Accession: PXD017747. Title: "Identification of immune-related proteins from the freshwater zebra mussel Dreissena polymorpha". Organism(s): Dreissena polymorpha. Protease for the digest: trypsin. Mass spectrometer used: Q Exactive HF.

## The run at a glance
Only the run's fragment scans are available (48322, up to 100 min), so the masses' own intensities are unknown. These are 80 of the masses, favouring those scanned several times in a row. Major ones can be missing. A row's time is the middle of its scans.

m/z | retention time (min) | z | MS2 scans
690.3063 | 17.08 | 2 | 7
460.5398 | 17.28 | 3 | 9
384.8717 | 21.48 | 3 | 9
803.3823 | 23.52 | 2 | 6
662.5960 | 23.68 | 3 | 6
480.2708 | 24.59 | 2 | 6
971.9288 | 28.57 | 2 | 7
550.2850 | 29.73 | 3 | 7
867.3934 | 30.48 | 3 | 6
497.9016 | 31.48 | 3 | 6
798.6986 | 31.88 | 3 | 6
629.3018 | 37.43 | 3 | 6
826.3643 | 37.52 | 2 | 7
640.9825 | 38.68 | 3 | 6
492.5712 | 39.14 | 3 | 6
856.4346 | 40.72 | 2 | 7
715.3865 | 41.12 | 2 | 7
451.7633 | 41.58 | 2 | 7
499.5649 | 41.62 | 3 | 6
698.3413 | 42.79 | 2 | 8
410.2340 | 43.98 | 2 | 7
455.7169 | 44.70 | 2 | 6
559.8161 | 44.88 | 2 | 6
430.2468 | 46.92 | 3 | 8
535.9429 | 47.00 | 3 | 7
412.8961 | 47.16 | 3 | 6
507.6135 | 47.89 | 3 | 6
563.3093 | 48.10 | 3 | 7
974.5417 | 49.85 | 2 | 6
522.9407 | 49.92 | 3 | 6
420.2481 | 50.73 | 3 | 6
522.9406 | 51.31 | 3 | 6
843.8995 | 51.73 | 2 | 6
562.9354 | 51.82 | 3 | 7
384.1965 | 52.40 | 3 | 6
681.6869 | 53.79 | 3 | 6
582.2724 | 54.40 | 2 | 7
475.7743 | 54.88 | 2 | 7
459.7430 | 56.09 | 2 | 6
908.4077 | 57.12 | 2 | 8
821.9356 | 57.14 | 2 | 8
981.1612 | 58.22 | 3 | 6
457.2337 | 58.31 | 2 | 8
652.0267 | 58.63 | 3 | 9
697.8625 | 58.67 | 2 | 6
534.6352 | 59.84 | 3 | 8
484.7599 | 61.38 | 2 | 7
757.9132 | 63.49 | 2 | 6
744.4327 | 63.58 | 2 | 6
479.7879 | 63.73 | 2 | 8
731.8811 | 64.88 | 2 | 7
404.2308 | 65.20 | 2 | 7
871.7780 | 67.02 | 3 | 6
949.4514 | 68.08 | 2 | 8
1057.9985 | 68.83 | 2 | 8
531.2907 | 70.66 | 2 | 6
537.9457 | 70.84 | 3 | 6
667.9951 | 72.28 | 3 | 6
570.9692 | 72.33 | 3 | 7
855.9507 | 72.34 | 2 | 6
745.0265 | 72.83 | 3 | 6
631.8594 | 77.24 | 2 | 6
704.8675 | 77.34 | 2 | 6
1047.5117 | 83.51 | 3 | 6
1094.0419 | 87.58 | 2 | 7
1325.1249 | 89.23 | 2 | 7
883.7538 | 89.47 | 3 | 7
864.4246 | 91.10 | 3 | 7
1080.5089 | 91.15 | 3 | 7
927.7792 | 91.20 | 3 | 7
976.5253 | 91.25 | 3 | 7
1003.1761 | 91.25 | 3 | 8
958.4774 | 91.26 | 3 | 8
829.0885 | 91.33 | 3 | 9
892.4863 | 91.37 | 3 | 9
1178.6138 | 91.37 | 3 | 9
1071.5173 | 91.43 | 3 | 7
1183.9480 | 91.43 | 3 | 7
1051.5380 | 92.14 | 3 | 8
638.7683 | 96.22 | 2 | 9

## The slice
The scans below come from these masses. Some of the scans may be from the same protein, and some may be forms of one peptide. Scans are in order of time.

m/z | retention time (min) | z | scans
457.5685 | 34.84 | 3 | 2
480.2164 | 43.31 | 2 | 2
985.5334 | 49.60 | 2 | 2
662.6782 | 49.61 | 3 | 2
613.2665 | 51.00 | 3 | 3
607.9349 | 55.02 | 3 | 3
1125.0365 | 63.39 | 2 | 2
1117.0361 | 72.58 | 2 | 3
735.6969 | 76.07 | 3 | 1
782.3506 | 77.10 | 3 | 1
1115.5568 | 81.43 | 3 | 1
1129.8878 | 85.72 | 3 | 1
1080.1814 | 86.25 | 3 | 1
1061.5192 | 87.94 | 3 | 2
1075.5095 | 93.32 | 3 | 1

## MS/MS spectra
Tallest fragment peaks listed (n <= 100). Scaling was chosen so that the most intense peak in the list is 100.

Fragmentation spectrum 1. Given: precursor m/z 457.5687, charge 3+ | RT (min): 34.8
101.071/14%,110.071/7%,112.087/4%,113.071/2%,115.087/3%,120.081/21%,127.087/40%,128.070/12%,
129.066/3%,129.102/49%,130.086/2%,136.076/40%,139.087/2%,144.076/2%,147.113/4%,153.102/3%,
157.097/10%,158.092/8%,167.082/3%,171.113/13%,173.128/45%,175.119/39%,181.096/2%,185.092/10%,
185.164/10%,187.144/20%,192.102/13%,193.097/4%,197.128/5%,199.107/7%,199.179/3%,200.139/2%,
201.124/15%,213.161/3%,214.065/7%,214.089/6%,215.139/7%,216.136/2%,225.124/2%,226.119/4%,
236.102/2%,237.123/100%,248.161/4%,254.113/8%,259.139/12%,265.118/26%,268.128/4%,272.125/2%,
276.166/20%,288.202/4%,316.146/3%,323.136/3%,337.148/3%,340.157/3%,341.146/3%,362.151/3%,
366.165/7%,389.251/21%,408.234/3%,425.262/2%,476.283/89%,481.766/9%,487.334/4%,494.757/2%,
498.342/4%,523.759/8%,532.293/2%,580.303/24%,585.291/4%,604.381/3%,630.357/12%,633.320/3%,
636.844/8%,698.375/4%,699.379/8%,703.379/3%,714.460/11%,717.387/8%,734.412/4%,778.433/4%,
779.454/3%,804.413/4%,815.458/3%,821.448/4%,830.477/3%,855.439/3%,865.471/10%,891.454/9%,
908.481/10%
Candidate: TYTPSSSK[Carbamyl]SLTR
Conf.: 90%
Not ruled out: none
Assignments:
* 112.087 = immonium R-NH3
* 136.076 = immonium Y
* 157.097 = internal-PS-CO
* 158.092 = y1-NH3
* 167.082 = internal-PS-H2O
* 171.113 = internal-TP-CO
* 173.128 = internal-SL-CO
* 175.119 = y1
* 181.096 = internal-TP-H2O
* 185.092 = internal-PS
* 187.144 = internal-LT-CO
* 197.128 = internal-LT-H2O
* 199.107 = internal-TP
* 201.124 = internal-SL
* 215.139 = internal-LT
* 237.123 = a2
* 254.113 = internal-PSS-H2O
* 259.139 = y2-NH3
* 265.118 = b2
* 272.125 = internal-PSS
* 276.166 = y2
* 366.165 = b3
* 389.251 = y3
* 476.283 = y4
* 494.757 = y9-NH3 2+
* 630.357 = y5-NH3
* 717.387 = y6-NH3
* 734.412 = y6
* 804.413 = y7-NH3
* 821.448 = y7
* 891.454 = y8-NH3
* 908.481 = y8

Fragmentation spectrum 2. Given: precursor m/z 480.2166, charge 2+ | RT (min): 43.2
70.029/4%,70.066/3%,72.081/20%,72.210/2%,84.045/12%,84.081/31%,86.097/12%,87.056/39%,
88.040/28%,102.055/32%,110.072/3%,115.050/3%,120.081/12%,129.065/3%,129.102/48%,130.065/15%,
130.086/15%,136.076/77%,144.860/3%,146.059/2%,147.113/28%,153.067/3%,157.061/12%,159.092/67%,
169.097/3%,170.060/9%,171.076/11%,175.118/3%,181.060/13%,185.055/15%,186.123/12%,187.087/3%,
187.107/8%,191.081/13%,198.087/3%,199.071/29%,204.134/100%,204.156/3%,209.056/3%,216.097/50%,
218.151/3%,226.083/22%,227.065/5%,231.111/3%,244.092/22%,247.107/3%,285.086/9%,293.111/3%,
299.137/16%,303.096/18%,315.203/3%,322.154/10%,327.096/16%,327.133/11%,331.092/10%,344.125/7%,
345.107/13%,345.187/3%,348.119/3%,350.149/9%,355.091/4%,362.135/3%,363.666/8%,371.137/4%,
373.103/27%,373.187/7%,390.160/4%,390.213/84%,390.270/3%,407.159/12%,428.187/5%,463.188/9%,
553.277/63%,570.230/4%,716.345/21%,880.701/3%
Candidate: NEYYWGK
Conf.: 99%
Not ruled out: none
Assignments:
* 84.045 = immonium E-H2O
* 84.081 = immonium K-NH3
* 87.056 = a1
* 102.055 = immonium E
* 129.102 = y1-H2O
* 130.086 = y1-NH3
* 136.076 = immonium Y
* 147.113 = y1
* 159.092 = immonium W
* 186.123 = y2-H2O
* 187.107 = y2-NH3
* 204.134 = y2
* 216.097 = a2
* 226.083 = b2-H2O
* 227.065 = b2-NH3
* 244.092 = b2
* 293.111 = internal-EY
* 299.137 = internal-YY-CO
* 322.154 = internal-YW-CO
* 327.133 = internal-YY
* 350.149 = internal-YW
* 373.187 = y3-NH3
* 390.213 = y3
* 407.159 = b3
* 553.277 = y4
* 570.230 = b4
* 716.345 = y5

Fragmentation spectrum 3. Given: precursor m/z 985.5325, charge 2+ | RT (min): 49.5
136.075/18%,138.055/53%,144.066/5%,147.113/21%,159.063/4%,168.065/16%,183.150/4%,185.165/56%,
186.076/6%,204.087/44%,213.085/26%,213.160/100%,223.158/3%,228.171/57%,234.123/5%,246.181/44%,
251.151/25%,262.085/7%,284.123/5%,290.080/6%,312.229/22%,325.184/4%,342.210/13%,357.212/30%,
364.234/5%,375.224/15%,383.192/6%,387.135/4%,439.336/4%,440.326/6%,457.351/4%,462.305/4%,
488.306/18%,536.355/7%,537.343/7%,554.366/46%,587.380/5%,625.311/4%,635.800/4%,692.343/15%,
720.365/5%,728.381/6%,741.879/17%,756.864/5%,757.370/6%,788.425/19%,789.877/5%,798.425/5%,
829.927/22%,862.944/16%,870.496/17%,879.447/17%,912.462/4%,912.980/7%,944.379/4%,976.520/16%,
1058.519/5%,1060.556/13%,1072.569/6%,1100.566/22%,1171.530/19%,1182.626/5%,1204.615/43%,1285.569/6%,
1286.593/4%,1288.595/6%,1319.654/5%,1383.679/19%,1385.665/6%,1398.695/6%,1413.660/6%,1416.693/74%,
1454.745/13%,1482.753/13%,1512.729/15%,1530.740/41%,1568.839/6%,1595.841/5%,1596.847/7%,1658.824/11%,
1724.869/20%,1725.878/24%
Candidate: VIVKNPDGSPAPGEVIEVK + a sodium ion in place of a proton (+21.982 Da) (site open)
Conf.: 90%
Not ruled out: none
Assignments:
* 147.113 = y1
* 185.165 = a2
* 213.160 = b2
* 228.171 = y2-H2O
* 246.181 = y2
* 284.123 = internal-PGE
* 312.229 = b3
* 357.212 = y3-H2O
* 375.224 = y3
* 383.192 = internal-PGEV
* 440.326 = b4
* 488.306 = y4
* 536.355 = b5-H2O
* 537.343 = b5-NH3
* 554.366 = b5
* 587.380 = y5
* 692.343 = b14 2+
* 741.879 = b15 2+
* 756.864 = y15-H2O 2+
* 757.370 = y15-NH3 2+
* 788.425 = b7
* 798.425 = b16 2+
* 829.927 = y16 2+
* 862.944 = b17 2+
* 870.496 = y8
* 879.447 = y17 2+
* 912.462 = b18 2+
* 976.520 = p-H2O 2+
* 1072.569 = a11
* 1100.566 = b11
* 1182.626 = y12
* 1319.654 = y13
* 1383.679 = b14
* 1398.695 = y14-H2O
* 1416.693 = y14
* 1482.753 = b15
* 1512.729 = y15-H2O
* 1530.740 = y15
* 1595.841 = b16
* 1596.847 = b16 isotope
* 1658.824 = y16
* 1724.869 = b17
* 1725.878 = b17 isotope

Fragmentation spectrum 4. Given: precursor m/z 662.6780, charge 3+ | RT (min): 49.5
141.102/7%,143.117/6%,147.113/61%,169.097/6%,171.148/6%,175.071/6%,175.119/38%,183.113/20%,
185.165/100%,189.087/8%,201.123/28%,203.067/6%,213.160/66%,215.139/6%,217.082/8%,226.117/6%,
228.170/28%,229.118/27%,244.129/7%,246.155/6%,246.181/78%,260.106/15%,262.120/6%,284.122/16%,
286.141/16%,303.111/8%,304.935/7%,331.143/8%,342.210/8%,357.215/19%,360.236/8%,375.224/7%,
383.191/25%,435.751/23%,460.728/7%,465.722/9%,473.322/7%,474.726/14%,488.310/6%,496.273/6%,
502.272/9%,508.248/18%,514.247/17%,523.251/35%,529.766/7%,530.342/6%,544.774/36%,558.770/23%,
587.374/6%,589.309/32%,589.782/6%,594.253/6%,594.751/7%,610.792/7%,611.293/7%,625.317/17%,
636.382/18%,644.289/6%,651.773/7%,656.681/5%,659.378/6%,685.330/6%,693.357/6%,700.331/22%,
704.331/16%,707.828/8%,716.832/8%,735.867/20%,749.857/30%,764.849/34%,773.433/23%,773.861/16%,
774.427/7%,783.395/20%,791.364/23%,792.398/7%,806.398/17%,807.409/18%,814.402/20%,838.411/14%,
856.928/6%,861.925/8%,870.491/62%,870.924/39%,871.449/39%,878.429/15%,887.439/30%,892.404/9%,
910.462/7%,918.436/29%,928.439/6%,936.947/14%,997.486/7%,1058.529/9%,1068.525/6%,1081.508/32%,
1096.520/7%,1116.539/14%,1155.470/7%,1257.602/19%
Compared with scan 3, the neutral mass is about 15.96 Da heavier. Recurring here: scan 3's b2, y1, y2, y3, y4, y5 and y8. Moved by the same mass, divided by the ion's charge: scan 3's b11 to 1116.539, b14 2+ to 700.331, b15 2+ to 749.857, b16 2+ to 806.398, b17 2+ to 870.924.
Candidate: VIVKNPDGSPAPGEVIEVK and a calcium ion in place of two protons (+37.947 Da), position not fixed by the fragments
Conf.: 90%
Not ruled out: none
Assignments:
* 141.102 = internal-PA-CO
* 147.113 = y1
* 169.097 = internal-PA
* 185.165 = a2
* 201.123 = internal-EV-CO
* 213.160 = b2
* 226.117 = internal-APG
* 228.170 = y2-H2O
* 229.118 = internal-EV
* 246.181 = y2
* 284.122 = internal-PGE
* 286.141 = internal-GEV
* 357.215 = y3-H2O
* 375.224 = y3
* 383.191 = internal-PGEV
* 435.751 = y8 2+
* 465.722 = b9-H2O 2+
* 474.726 = b9 2+
* 488.310 = y4
* 496.273 = internal-PGEVI
* 514.247 = b10-H2O 2+
* 523.251 = b10 2+
* 558.770 = b11 2+
* 587.374 = y5
* 625.317 = internal-PGEVIE
* 656.681 = p-H2O 3+
* 700.331 = b14 2+
* 707.828 = y14-H2O 2+
* 716.832 = y14 2+
* 749.857 = b15 2+
* 764.849 = y15-H2O 2+
* 773.433 = y7
* 773.861 = y15 2+
* 806.398 = b16 2+
* 861.925 = b17-H2O 2+
* 870.491 = y8
* 870.924 = b17 2+
* 878.429 = y17-H2O 2+
* 887.439 = y17 2+
* 1116.539 = b11

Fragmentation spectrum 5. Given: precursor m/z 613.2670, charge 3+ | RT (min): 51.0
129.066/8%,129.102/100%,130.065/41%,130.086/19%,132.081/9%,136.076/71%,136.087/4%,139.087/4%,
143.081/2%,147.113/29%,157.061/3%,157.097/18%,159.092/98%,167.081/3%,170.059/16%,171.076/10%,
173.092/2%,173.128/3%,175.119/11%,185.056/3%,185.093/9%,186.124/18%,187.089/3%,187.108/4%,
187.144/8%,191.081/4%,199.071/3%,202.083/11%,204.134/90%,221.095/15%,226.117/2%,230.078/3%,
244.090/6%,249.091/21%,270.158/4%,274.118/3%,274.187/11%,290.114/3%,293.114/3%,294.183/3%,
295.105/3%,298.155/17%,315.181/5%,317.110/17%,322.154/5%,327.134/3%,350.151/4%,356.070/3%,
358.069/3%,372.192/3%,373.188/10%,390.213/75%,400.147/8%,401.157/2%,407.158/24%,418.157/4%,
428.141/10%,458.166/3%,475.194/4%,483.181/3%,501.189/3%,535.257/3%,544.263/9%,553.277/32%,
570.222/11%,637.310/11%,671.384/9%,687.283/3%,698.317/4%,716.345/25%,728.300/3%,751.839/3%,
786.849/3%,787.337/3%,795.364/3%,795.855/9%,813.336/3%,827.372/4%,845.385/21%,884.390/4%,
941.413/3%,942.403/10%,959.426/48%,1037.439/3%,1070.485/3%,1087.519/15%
Compared with scan 2, this peptide measures about 878.36 Da heavier. The peaks in common include scan 2's y1, y2, y3, y4 and y5.
Candidate: M[Oxidation]TSNDWKNEYYWGK
Conf.: 99%
Not ruled out: none
Assignments:
* 129.102 = y1-H2O
* 130.086 = y1-NH3
* 136.076 = immonium Y
* 147.113 = y1
* 159.092 = immonium W
* 185.093 = b2-CH4SO
* 186.124 = y2-H2O
* 187.108 = y2-NH3
* 202.083 = internal-SN
* 204.134 = y2
* 221.095 = a2
* 230.078 = internal-ND
* 249.091 = b2
* 293.114 = internal-EY
* 315.181 = internal-WK
* 317.110 = internal-SND
* 322.154 = internal-YW-CO
* 327.134 = internal-YY
* 350.151 = internal-YW
* 373.188 = y3-NH3
* 390.213 = y3
* 407.158 = internal-NEY
* 418.157 = internal-TSND
* 535.257 = y8-H2O 2+
* 544.263 = y8 2+
* 553.277 = y4
* 570.222 = internal-NEYY
* 637.310 = y9 2+
* 716.345 = y5
* 751.839 = y11 2+
* 786.849 = y12-NH3 2+
* 827.372 = y6-H2O
* 845.385 = y6
* 941.413 = y7-H2O
* 942.403 = y7-NH3
* 959.426 = y7
* 1070.485 = y8-NH3
* 1087.519 = y8

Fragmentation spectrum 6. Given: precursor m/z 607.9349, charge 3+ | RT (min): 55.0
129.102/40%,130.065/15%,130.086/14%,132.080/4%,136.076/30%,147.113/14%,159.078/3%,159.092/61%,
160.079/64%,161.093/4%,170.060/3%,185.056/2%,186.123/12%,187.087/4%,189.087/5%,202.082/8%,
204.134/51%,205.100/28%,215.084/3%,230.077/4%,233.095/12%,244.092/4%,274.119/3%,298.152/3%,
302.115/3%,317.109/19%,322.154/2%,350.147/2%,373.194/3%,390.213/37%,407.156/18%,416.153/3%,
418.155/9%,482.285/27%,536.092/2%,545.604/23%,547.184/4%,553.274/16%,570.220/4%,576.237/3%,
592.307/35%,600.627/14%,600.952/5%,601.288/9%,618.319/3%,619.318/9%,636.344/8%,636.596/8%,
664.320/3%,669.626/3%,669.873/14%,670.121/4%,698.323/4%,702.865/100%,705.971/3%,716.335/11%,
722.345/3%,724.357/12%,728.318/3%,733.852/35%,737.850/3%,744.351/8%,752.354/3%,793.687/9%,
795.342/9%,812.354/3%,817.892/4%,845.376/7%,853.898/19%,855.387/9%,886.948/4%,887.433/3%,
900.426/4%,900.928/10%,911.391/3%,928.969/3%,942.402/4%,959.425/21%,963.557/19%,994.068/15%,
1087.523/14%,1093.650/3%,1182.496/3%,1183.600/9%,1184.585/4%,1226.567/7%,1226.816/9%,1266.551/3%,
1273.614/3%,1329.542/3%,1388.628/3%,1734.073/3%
Relative to scan 5, this peptide measures about 16.00 Da lighter. Shared peaks include scan 5's y1, y2, y3, y4, y5, y6, y7 and y8. Shifted by that mass: that scan's b2 to 233.095.
Candidate: MTSNDWKNEYYWGK
Conf.: 99%
Not ruled out: none
Assignments:
* 129.102 = y1-H2O
* 130.086 = y1-NH3
* 136.076 = immonium Y
* 147.113 = y1
* 159.092 = immonium W
* 186.123 = y2-H2O
* 204.134 = y2
* 205.100 = a2
* 215.084 = b2-H2O
* 233.095 = b2
* 302.115 = b3-H2O
* 317.109 = internal-SND
* 373.194 = y3-NH3
* 390.213 = y3
* 407.156 = internal-NEY
* 416.153 = b4-H2O
* 418.155 = internal-TSND
* 553.274 = y4
* 570.220 = internal-NEYY
* 716.335 = y5
* 795.342 = y12 2+
* 845.376 = y6
* 911.391 = p 2+
* 942.402 = y7-NH3
* 959.425 = y7
* 1087.523 = y8
* 1273.614 = y9
* 1388.628 = y10

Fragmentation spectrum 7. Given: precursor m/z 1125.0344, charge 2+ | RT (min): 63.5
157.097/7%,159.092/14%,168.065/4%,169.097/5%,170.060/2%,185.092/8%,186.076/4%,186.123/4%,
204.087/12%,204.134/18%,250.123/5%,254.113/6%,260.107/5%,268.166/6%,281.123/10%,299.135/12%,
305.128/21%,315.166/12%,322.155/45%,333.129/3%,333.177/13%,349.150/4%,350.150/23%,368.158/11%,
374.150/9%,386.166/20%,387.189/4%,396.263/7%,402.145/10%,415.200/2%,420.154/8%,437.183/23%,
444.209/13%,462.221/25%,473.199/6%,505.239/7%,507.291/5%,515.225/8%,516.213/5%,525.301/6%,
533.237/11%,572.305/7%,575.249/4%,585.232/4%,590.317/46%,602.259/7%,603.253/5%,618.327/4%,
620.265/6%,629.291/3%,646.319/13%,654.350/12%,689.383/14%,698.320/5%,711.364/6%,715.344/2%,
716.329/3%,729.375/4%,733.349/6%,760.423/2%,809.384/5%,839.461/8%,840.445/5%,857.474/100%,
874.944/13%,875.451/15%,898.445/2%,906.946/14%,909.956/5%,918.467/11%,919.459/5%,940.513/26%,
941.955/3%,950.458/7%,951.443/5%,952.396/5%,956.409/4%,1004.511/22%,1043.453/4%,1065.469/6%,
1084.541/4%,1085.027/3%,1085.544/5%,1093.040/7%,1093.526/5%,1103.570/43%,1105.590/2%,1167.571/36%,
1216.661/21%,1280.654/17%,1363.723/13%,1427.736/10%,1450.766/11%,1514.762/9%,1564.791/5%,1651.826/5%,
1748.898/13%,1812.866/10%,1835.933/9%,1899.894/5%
Candidate: WYSPSNSFIYM[Oxidation]PAVKEEGK
Conf.: 99%
Not ruled out: none
Assignments:
* 157.097 = internal-SP-CO
* 159.092 = immonium W
* 169.097 = internal-PA
* 185.092 = internal-SP
* 186.123 = y2-H2O
* 204.134 = y2
* 268.166 = internal-PAV
* 281.123 = internal-PSN-H2O
* 299.135 = internal-PSN
* 315.166 = y3-H2O
* 322.155 = a2
* 333.177 = y3
* 349.150 = internal-NSF
* 350.150 = b2
* 386.166 = internal-SPSN
* 387.189 = internal-KEE
* 396.263 = internal-PAVK
* 415.200 = internal-M[Oxidation]PAV
* 437.183 = b3
* 444.209 = y4-H2O
* 462.221 = y4
* 525.301 = internal-PAVKE
* 533.237 = internal-PSNSF
* 572.305 = y5-H2O
* 590.317 = y5
* 603.253 = b5-H2O
* 646.319 = internal-PSNSFI
* 654.350 = internal-PAVKEE
* 689.383 = y6
* 760.423 = y7
* 839.461 = y8-H2O
* 840.445 = y8-NH3
* 857.474 = y8
* 874.944 = y16-CH4SO 2+
* 875.451 = y16-CH4SO 2+ isotope
* 898.445 = y16-NH3 2+
* 906.946 = y16 2+
* 918.467 = y17-CH4SO 2+
* 940.513 = y9-CH4SO
* 941.955 = y17-NH3 2+
* 950.458 = y17 2+
* 952.396 = b8-NH3
* 1004.511 = y9
* 1043.453 = b18-NH3 2+
* 1065.469 = b9-NH3
* 1093.040 = p-CH4SO 2+
* 1103.570 = y10-CH4SO
* 1167.571 = y10
* 1216.661 = y11-CH4SO
* 1280.654 = y11
* 1363.723 = y12-CH4SO
* 1427.736 = y12
* 1450.766 = y13-CH4SO
* 1514.762 = y13
* 1651.826 = y15-CH4SO
* 1748.898 = y16-CH4SO
* 1812.866 = y16
* 1899.894 = y17

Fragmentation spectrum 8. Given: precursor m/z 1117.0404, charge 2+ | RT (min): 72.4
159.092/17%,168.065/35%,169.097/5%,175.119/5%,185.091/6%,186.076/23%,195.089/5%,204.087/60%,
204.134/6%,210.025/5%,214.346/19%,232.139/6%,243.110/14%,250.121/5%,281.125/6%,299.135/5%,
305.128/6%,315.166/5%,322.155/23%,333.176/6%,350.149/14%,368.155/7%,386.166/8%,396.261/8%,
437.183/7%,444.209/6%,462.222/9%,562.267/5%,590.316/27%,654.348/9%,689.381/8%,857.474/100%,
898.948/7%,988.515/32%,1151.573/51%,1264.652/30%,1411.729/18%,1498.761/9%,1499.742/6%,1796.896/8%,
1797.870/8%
Compared with scan 7, this peptide measures about 15.99 Da lighter. Shared peaks include that scan's b2, b3, y2, y3, y4, y5, y6 and y8. Moved by the same mass: that scan's y9 to 988.515, y10 to 1151.573, y11 to 1264.652, y12 to 1411.729, y13 to 1498.761.
Candidate: WYSPSNSFIYMPAVKEEGK
Conf.: 99%
Not ruled out: none
Assignments:
* 159.092 = immonium W
* 169.097 = internal-PA
* 185.091 = internal-SP
* 204.134 = y2
* 281.125 = internal-PSN-H2O
* 299.135 = internal-PSN
* 315.166 = y3-H2O
* 322.155 = a2
* 333.176 = y3
* 350.149 = b2
* 386.166 = internal-SPSN
* 396.261 = internal-PAVK
* 437.183 = b3
* 444.209 = y4-H2O
* 462.222 = y4
* 590.316 = y5
* 654.348 = internal-PAVKEE
* 689.381 = y6
* 857.474 = y8
* 898.948 = y16 2+
* 988.515 = y9
* 1151.573 = y10
* 1264.652 = y11
* 1411.729 = y12
* 1498.761 = y13
* 1796.896 = y16

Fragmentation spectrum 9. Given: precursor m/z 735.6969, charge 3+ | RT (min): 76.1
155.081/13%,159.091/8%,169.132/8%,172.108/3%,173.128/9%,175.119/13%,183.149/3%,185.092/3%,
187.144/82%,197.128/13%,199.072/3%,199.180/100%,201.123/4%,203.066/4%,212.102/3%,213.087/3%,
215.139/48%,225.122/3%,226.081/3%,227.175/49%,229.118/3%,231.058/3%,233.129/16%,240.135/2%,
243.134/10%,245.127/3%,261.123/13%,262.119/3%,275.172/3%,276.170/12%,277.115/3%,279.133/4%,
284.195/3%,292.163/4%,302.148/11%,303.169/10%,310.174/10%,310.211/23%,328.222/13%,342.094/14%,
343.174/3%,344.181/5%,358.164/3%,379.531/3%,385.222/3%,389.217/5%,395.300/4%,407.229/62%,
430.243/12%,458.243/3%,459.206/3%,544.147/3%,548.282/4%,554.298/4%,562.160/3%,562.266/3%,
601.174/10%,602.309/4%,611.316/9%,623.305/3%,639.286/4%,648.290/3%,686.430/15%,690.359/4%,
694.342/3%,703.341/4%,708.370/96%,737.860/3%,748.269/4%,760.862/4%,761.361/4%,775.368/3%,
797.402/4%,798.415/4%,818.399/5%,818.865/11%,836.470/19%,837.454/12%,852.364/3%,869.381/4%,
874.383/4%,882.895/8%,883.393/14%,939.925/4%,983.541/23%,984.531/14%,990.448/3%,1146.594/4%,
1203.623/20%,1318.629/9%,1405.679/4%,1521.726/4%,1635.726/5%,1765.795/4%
Candidate: LLTLEDDSDGYFKPGFPYK
Conf.: 99%
Not ruled out: none
Assignments:
* 155.081 = internal-PG
* 187.144 = internal-LT-CO
* 197.128 = internal-LT-H2O
* 199.180 = a2
* 203.066 = internal-DS
* 215.139 = internal-LT
* 225.122 = internal-LE-H2O
* 227.175 = b2
* 231.058 = internal-DD
* 233.129 = internal-PY-CO
* 243.134 = internal-LE
* 245.127 = internal-FP
* 261.123 = internal-PY
* 276.170 = internal-FK
* 292.163 = y2-H2O
* 302.148 = internal-PGF
* 310.174 = y2
* 310.211 = b3-H2O
* 328.222 = b3
* 344.181 = internal-TLE
* 389.217 = y3-H2O
* 407.229 = y3
* 430.243 = internal-FKPG
* 459.206 = internal-TLED
* 554.298 = y4
* 562.266 = internal-PGFPY
* 602.309 = y10 2+
* 611.316 = y5
* 694.342 = y12-H2O 2+
* 703.341 = y12 2+
* 708.370 = y6
* 760.862 = y13 2+
* 761.361 = y13 2+ isotope
* 836.470 = y7
* 874.383 = y15-NH3 2+
* 882.895 = y15 2+
* 883.393 = y15 2+ isotope
* 983.541 = y8
* 1146.594 = y9
* 1203.623 = y10
* 1318.629 = y11
* 1405.679 = y12
* 1635.726 = y14

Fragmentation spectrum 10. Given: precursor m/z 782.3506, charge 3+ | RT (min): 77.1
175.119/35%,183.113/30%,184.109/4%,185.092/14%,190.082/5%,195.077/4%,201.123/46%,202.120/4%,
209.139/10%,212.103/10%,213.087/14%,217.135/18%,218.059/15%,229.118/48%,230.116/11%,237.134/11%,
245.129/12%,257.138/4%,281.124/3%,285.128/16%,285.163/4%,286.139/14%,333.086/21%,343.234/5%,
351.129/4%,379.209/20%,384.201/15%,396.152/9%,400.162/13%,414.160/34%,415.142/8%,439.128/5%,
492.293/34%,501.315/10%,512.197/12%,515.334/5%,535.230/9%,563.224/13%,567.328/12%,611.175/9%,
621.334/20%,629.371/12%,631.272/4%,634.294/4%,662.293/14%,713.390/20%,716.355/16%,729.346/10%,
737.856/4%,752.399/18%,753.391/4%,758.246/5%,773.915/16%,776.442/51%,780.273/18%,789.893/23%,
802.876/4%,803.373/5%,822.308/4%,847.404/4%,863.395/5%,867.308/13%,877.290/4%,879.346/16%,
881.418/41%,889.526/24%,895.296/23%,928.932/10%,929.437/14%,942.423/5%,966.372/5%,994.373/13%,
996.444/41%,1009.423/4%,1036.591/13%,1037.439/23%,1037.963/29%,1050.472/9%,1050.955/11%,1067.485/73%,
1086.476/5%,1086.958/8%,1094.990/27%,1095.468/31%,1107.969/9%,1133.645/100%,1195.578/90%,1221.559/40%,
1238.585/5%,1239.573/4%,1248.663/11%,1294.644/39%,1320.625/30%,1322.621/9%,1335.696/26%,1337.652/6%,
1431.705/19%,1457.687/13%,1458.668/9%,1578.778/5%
Candidate: unassigned

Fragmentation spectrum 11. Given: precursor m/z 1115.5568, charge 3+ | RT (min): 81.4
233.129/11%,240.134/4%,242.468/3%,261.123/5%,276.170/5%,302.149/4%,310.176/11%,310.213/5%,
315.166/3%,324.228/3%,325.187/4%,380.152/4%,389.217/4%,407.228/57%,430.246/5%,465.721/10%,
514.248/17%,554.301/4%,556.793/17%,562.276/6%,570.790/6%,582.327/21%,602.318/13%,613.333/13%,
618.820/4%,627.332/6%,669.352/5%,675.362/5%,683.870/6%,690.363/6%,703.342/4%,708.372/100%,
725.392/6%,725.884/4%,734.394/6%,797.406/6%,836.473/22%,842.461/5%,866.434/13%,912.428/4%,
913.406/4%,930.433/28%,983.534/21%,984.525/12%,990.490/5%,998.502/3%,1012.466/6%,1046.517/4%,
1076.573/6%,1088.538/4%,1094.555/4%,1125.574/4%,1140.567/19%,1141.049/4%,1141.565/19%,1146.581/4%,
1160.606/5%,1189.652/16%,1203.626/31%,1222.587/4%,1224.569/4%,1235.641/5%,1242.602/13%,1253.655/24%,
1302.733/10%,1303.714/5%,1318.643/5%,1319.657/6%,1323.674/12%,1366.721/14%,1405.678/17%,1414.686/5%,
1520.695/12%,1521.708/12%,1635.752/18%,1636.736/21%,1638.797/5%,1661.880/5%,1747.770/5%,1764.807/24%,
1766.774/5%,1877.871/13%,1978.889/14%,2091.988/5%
Compared with scan 9, this peptide measures about 1139.58 Da heavier. The peaks in common include scan 9's y8, y9, y10, y10 2+, y11, y12, y12 2+ and y14.
Candidate: KEGPGLSM[Oxidation]NPLLLTLEDDSDGYFKPGFPYK
Conf.: 99%
Not ruled out: none
Assignments:
* 233.129 = internal-PY-CO
* 240.134 = b2-H2O
* 261.123 = internal-PY
* 276.170 = internal-FK
* 302.149 = internal-PGF
* 310.176 = y2
* 315.166 = b3
* 324.228 = internal-PLL
* 325.187 = internal-NPL
* 389.217 = y3-H2O
* 407.228 = y3
* 430.246 = internal-FKPG
* 465.721 = b9 2+
* 514.248 = b10 2+
* 554.301 = y4
* 562.276 = b11-NH3 2+
* 570.790 = b11 2+
* 582.327 = b6
* 602.318 = y10 2+
* 618.820 = b12-NH3 2+
* 627.332 = b12 2+
* 669.352 = b7
* 675.362 = b13-NH3 2+
* 683.870 = b13 2+
* 703.342 = y12 2+
* 708.372 = y6
* 725.392 = b14-H2O 2+
* 725.884 = b14-NH3 2+
* 734.394 = b14 2+
* 836.473 = y7
* 866.434 = b9-CH4SO
* 912.428 = b9-H2O
* 913.406 = b9-NH3
* 930.433 = b9
* 983.534 = y8
* 1046.517 = y18 2+
* 1076.573 = b11-CH4SO
* 1140.567 = b11
* 1141.565 = b11 isotope
* 1146.581 = y9
* 1189.652 = b12-CH4SO
* 1203.626 = y10
* 1235.641 = b12-H2O
* 1253.655 = b12
* 1302.733 = b13-CH4SO
* 1318.643 = y11
* 1319.657 = y11 isotope
* 1366.721 = b13
* 1405.678 = y12
* 1520.695 = y13
* 1521.708 = y13 isotope
* 1635.752 = y14
* 1747.770 = y15-NH3
* 1764.807 = y15
* 1877.871 = y16
* 1978.889 = y17
* 2091.988 = y18

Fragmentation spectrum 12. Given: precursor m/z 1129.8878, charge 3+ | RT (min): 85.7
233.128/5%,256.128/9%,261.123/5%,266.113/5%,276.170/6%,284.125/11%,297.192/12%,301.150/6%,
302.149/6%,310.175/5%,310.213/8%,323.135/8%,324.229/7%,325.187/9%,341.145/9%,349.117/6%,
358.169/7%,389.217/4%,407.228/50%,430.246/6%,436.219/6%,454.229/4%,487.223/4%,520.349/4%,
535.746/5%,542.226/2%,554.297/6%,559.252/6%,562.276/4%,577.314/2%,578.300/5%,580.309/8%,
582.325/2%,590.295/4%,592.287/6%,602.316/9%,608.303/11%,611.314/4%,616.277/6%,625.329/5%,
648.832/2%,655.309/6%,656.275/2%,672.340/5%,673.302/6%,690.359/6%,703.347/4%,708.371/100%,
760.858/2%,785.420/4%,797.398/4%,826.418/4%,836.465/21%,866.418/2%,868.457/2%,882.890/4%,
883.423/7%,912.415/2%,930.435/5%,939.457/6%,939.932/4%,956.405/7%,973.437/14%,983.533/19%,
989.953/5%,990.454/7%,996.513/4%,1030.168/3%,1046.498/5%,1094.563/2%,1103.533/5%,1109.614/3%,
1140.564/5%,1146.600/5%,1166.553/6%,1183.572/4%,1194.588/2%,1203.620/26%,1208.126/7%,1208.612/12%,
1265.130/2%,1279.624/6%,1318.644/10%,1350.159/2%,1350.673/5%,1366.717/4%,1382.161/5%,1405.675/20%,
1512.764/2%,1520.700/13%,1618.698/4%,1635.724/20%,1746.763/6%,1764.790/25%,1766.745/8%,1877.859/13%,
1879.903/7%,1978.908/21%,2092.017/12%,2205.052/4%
Compared with scan 11, the neutral mass is about 42.99 Da heavier. Recurring here: that scan's y12, y12 2+, y13, y14, y15, y16, y17 and y18 2+. Shifted by that mass, divided by the ion's charge: scan 11's b6 to 625.329, b9 to 973.437, b9 2+ to 487.223, b10 2+ to 535.746, b11 to 1183.572.
Candidate: [Carbamyl]-KEGPGLSM[Oxidation]NPLLLTLEDDSDGYFKPGFPYK
Conf.: 90%
Not ruled out: none
Assignments:
* 233.128 = internal-PY-CO
* 261.123 = internal-PY
* 276.170 = internal-FK
* 284.125 = b2-NH3
* 301.150 = b2
* 302.149 = internal-PGF
* 310.175 = y2
* 324.229 = internal-PLL
* 325.187 = internal-NPL
* 341.145 = b3-NH3
* 349.117 = internal-SM[Oxidation]N
* 358.169 = b3
* 389.217 = y3-H2O
* 407.228 = y3
* 430.246 = internal-FKPG
* 487.223 = b9 2+
* 535.746 = b10 2+
* 554.297 = y4
* 592.287 = b11 2+
* 602.316 = y10 2+
* 608.303 = b6-NH3
* 611.314 = y5
* 616.277 = internal-PGLSM[Oxidation]N
* 625.329 = b6
* 648.832 = b12 2+
* 703.347 = y12 2+
* 708.371 = y6
* 760.858 = y13 2+
* 836.465 = y7
* 868.457 = b16-NH3 2+
* 882.890 = y15 2+
* 930.435 = y16-H2O 2+
* 956.405 = b9-NH3
* 973.437 = b9
* 983.533 = y8
* 989.953 = y17 2+
* 990.454 = y17 2+ isotope
* 1046.498 = y18 2+
* 1146.600 = y9
* 1166.553 = b11-NH3
* 1183.572 = b11
* 1203.620 = y10
* 1265.130 = y22 2+
* 1279.624 = b12-NH3
* 1318.644 = y11
* 1350.159 = y24-CH4SO 2+
* 1350.673 = y24-CH4SO 2+ isotope
* 1382.161 = y24 2+
* 1405.675 = y12
* 1520.700 = y13
* 1618.698 = y14-NH3
* 1635.724 = y14
* 1746.763 = y15-H2O
* 1764.790 = y15
* 1877.859 = y16
* 1978.908 = y17
* 2205.052 = y19

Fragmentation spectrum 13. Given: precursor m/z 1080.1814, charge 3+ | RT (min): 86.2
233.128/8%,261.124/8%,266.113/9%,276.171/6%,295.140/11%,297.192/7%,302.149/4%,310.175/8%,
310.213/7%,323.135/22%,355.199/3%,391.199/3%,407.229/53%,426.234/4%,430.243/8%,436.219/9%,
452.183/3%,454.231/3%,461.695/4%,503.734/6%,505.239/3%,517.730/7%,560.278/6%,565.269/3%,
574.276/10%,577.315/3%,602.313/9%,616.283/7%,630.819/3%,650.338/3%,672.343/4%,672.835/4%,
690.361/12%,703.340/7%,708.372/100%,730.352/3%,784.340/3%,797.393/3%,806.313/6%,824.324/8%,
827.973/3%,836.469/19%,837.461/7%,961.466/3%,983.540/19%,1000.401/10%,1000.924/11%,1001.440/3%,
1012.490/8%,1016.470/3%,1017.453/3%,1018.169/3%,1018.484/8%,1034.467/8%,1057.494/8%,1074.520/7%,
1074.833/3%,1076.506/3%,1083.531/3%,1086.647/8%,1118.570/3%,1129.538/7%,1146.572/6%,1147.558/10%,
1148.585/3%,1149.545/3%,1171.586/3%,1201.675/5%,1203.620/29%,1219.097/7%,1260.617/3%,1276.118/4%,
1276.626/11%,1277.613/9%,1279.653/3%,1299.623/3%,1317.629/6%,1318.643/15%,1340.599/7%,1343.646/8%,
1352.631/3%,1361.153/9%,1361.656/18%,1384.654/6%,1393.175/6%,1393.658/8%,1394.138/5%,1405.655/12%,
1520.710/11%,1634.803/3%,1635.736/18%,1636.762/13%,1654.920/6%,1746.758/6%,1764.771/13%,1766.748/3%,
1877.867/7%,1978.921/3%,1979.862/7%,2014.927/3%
Candidate: no confident match

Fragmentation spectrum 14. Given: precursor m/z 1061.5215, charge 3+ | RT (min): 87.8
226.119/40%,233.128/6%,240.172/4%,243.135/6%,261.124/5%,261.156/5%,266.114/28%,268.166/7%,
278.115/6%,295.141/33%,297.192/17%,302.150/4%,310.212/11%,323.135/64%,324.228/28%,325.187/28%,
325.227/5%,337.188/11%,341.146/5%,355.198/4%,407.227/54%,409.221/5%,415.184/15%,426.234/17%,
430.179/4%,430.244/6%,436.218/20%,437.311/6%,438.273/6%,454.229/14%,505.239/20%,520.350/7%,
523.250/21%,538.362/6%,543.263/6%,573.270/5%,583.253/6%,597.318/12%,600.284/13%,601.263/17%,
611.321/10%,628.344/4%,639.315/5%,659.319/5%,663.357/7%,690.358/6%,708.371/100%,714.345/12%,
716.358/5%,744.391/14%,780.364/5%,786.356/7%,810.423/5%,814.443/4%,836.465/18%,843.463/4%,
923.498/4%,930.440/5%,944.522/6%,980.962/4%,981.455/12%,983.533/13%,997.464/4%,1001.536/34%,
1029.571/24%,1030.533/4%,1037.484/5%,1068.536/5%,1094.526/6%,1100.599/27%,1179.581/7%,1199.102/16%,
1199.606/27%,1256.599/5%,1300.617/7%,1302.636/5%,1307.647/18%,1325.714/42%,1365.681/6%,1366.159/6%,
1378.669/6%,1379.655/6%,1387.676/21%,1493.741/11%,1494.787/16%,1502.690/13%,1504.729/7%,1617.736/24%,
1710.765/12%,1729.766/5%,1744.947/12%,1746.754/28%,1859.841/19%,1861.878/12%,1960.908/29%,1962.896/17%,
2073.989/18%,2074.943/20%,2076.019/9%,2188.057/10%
Against scan 9, this peptide measures about 977.47 Da heavier. Recurring here: scan 9's y3, y5, y6, y7 and y8.
Candidate: EGPGLSMNPLLLTLEDDSD[Dehydrated]GYFKPGFPYK
Conf.: 75%
Not ruled out: EGPGLSMNPLLLTLEDDS[Dehydrated]DGYFKPGFPYK - 10%; something unlisted - 15%
The site of the modification is ambiguous.
Assignments (best match):
* 233.128 = internal-PY-CO
* 243.135 = internal-LE
* 261.124 = internal-PY
* 266.114 = b3-H2O
* 268.166 = internal-PGL
* 302.150 = internal-PGF
* 323.135 = b4-H2O
* 324.228 = internal-PLL
* 325.187 = internal-NPL
* 341.146 = b4
* 355.198 = internal-PGLS
* 407.227 = y3
* 426.234 = a5
* 430.244 = internal-FKPG
* 436.218 = b5-H2O
* 437.311 = internal-PLLL
* 438.273 = internal-NPLL
* 454.229 = b5
* 523.250 = b6-H2O
* 538.362 = internal-PLLLT
* 600.284 = internal-PGLSMN
* 611.321 = y5
* 708.371 = y6
* 786.356 = b8
* 836.465 = y7
* 930.440 = y16 2+
* 980.962 = y17 2+
* 983.533 = y8
* 1037.484 = y18 2+
* 1199.102 = y21 2+
* 1199.606 = y21 2+ isotope
* 1300.617 = y11
* 1379.655 = b26-H2O 2+
* 1387.676 = y12
* 1502.690 = y13
* 1617.736 = y14
* 1729.766 = y15-NH3
* 1746.754 = y15
* 1859.841 = y16
* 1960.908 = y17
* 1962.896 = b19-NH3
* 2073.989 = y18

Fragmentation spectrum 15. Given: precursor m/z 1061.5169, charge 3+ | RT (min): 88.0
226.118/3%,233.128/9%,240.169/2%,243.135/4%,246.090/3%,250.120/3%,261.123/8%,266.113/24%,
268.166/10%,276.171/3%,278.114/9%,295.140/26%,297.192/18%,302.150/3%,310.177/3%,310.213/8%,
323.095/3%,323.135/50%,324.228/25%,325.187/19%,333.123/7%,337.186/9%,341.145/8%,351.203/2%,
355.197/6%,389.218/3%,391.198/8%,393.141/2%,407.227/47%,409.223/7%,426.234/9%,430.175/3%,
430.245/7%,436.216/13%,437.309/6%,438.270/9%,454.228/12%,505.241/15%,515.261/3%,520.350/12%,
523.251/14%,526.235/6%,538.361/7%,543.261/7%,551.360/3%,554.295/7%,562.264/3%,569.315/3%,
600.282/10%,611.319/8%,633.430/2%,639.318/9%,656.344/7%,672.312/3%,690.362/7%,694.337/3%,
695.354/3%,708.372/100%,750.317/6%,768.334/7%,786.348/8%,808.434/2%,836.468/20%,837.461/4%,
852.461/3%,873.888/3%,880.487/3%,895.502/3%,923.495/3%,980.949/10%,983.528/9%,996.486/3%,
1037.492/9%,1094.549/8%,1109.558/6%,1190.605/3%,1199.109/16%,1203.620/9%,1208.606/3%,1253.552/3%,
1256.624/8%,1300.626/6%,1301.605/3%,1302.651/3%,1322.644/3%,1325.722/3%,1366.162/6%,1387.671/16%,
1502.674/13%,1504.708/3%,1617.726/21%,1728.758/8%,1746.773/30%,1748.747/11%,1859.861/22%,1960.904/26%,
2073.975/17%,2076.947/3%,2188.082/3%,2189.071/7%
Relative to scan 9, this peptide measures about 977.46 Da heavier. The peaks in common include that scan's y2, y3, y4, y5, y6, y7, y8 and y10.
Candidate: EGPGLSMNPLLLTLEDDSD[Dehydrated]GYFKPGFPYK
Conf.: 85%
Not ruled out: EGPGLSMNPLLLTLEDDS[Dehydrated]DGYFKPGFPYK - 5%
The site of the modification is ambiguous.
Assignments (best match):
* 233.128 = internal-PY-CO
* 243.135 = internal-LE
* 246.090 = internal-MN
* 261.123 = internal-PY
* 266.113 = b3-H2O
* 268.166 = internal-PGL
* 276.171 = internal-FK
* 302.150 = internal-PGF
* 310.177 = y2
* 323.135 = b4-H2O
* 324.228 = internal-PLL
* 325.187 = internal-NPL
* 333.123 = internal-SMN
* 341.145 = b4
* 355.197 = internal-PGLS
* 389.218 = y3-H2O
* 407.227 = y3
* 426.234 = a5
* 430.175 = internal-SMNP
* 430.245 = internal-FKPG
* 436.216 = b5-H2O
* 437.309 = internal-PLLL
* 438.270 = internal-NPLL
* 454.228 = b5
* 523.251 = b6-H2O
* 538.361 = internal-PLLLT
* 554.295 = y4
* 562.264 = internal-PGFPY
* 600.282 = internal-PGLSMN
* 611.319 = y5
* 672.312 = b7
* 694.337 = y12 2+
* 708.372 = y6
* 768.334 = b8-H2O
* 786.348 = b8
* 836.468 = y7
* 873.888 = y15 2+
* 980.949 = y17 2+
* 983.528 = y8
* 996.486 = b10
* 1037.492 = y18 2+
* 1109.558 = b11
* 1190.605 = y21-NH3 2+
* 1199.109 = y21 2+
* 1203.620 = y10
* 1300.626 = y11
* 1387.671 = y12
* 1502.674 = y13
* 1617.726 = y14
* 1728.758 = y15-H2O
* 1746.773 = y15
* 1859.861 = y16
* 1960.904 = y17
* 2073.975 = y18

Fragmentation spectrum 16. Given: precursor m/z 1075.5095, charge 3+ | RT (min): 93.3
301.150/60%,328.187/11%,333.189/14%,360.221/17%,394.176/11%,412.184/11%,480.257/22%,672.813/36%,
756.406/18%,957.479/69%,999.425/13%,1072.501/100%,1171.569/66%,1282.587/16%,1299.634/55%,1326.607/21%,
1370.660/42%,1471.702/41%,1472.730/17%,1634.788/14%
Candidate: EEGKC[Carbamidomethyl]GQDLVLDVFYTAQVDSNYIFSAR
Conf.: 90%
Not ruled out: none
Assignments:
* 301.150 = internal-TAQ
* 328.187 = internal-DLV
* 333.189 = y3
* 394.176 = internal-FYT-H2O
* 412.184 = internal-FYT
* 480.257 = y4
* 672.813 = b12 2+
* 756.406 = y6
* 957.479 = y8
* 999.425 = b9-H2O
* 1072.501 = y9
* 1171.569 = y10
* 1282.587 = y11-NH3
* 1299.634 = y11
* 1326.607 = b12-H2O
* 1370.660 = y12
* 1471.702 = y13
* 1634.788 = y14

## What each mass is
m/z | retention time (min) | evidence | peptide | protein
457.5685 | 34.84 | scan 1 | TYTPSSSK[Carbamyl]SLTR | Alpha-2-macroglobulin (A0A9D4K7I7)
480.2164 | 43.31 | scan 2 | NEYYWGK | Alpha-2-macroglobulin (A0A9D4K7I7)
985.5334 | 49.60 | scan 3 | VIVKNPDGSPAPGEVIEVK + a sodium ion in place of a proton (+21.982 Da) (site open) | Alpha-2-macroglobulin (A0A9D4K7I7)
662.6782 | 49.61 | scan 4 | VIVKNPDGSPAPGEVIEVK plus a calcium ion in place of two protons (+37.947 Da), site not determined | Alpha-2-macroglobulin (A0A9D4K7I7)
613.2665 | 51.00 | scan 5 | M[Oxidation]TSNDWKNEYYWGK | Alpha-2-macroglobulin (A0A9D4K7I7)
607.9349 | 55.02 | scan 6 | MTSNDWKNEYYWGK | Alpha-2-macroglobulin (A0A9D4K7I7)
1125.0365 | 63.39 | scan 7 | WYSPSNSFIYM[Oxidation]PAVKEEGK | Alpha-2-macroglobulin (A0A9D4K7I7)
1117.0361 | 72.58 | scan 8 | WYSPSNSFIYMPAVKEEGK | Alpha-2-macroglobulin (A0A9D4K7I7)
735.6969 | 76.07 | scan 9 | LLTLEDDSDGYFKPGFPYK | Alpha-2-macroglobulin (A0A9D4K7I7)
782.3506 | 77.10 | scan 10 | unassigned | -
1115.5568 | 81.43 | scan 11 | KEGPGLSM[Oxidation]NPLLLTLEDDSDGYFKPGFPYK | Alpha-2-macroglobulin (A0A9D4K7I7)
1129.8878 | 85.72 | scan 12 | [Carbamyl]-KEGPGLSM[Oxidation]NPLLLTLEDDSDGYFKPGFPYK | Alpha-2-macroglobulin (A0A9D4K7I7)
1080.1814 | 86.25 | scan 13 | unassigned | -
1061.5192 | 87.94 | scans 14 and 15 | EGPGLSMNPLLLTLEDDSD[Dehydrated]GYFKPGFPYK (site uncertain) | Alpha-2-macroglobulin (A0A9D4K7I7)
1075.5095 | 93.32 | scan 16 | EEGKC[Carbamidomethyl]GQDLVLDVFYTAQVDSNYIFSAR | Alpha-2-macroglobulin (A0A9D4K7I7)

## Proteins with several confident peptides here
- Scans 1, 2, 3, 4, 5, 6, 7, 8, 9, 11, 12, 14, 15 and 16: 9 peptides of Alpha-2-macroglobulin (DPMN_107739, A0A9D4K7I7). These scans cover residues 362-391, 394-426 and 474-528 of its 1786 residues.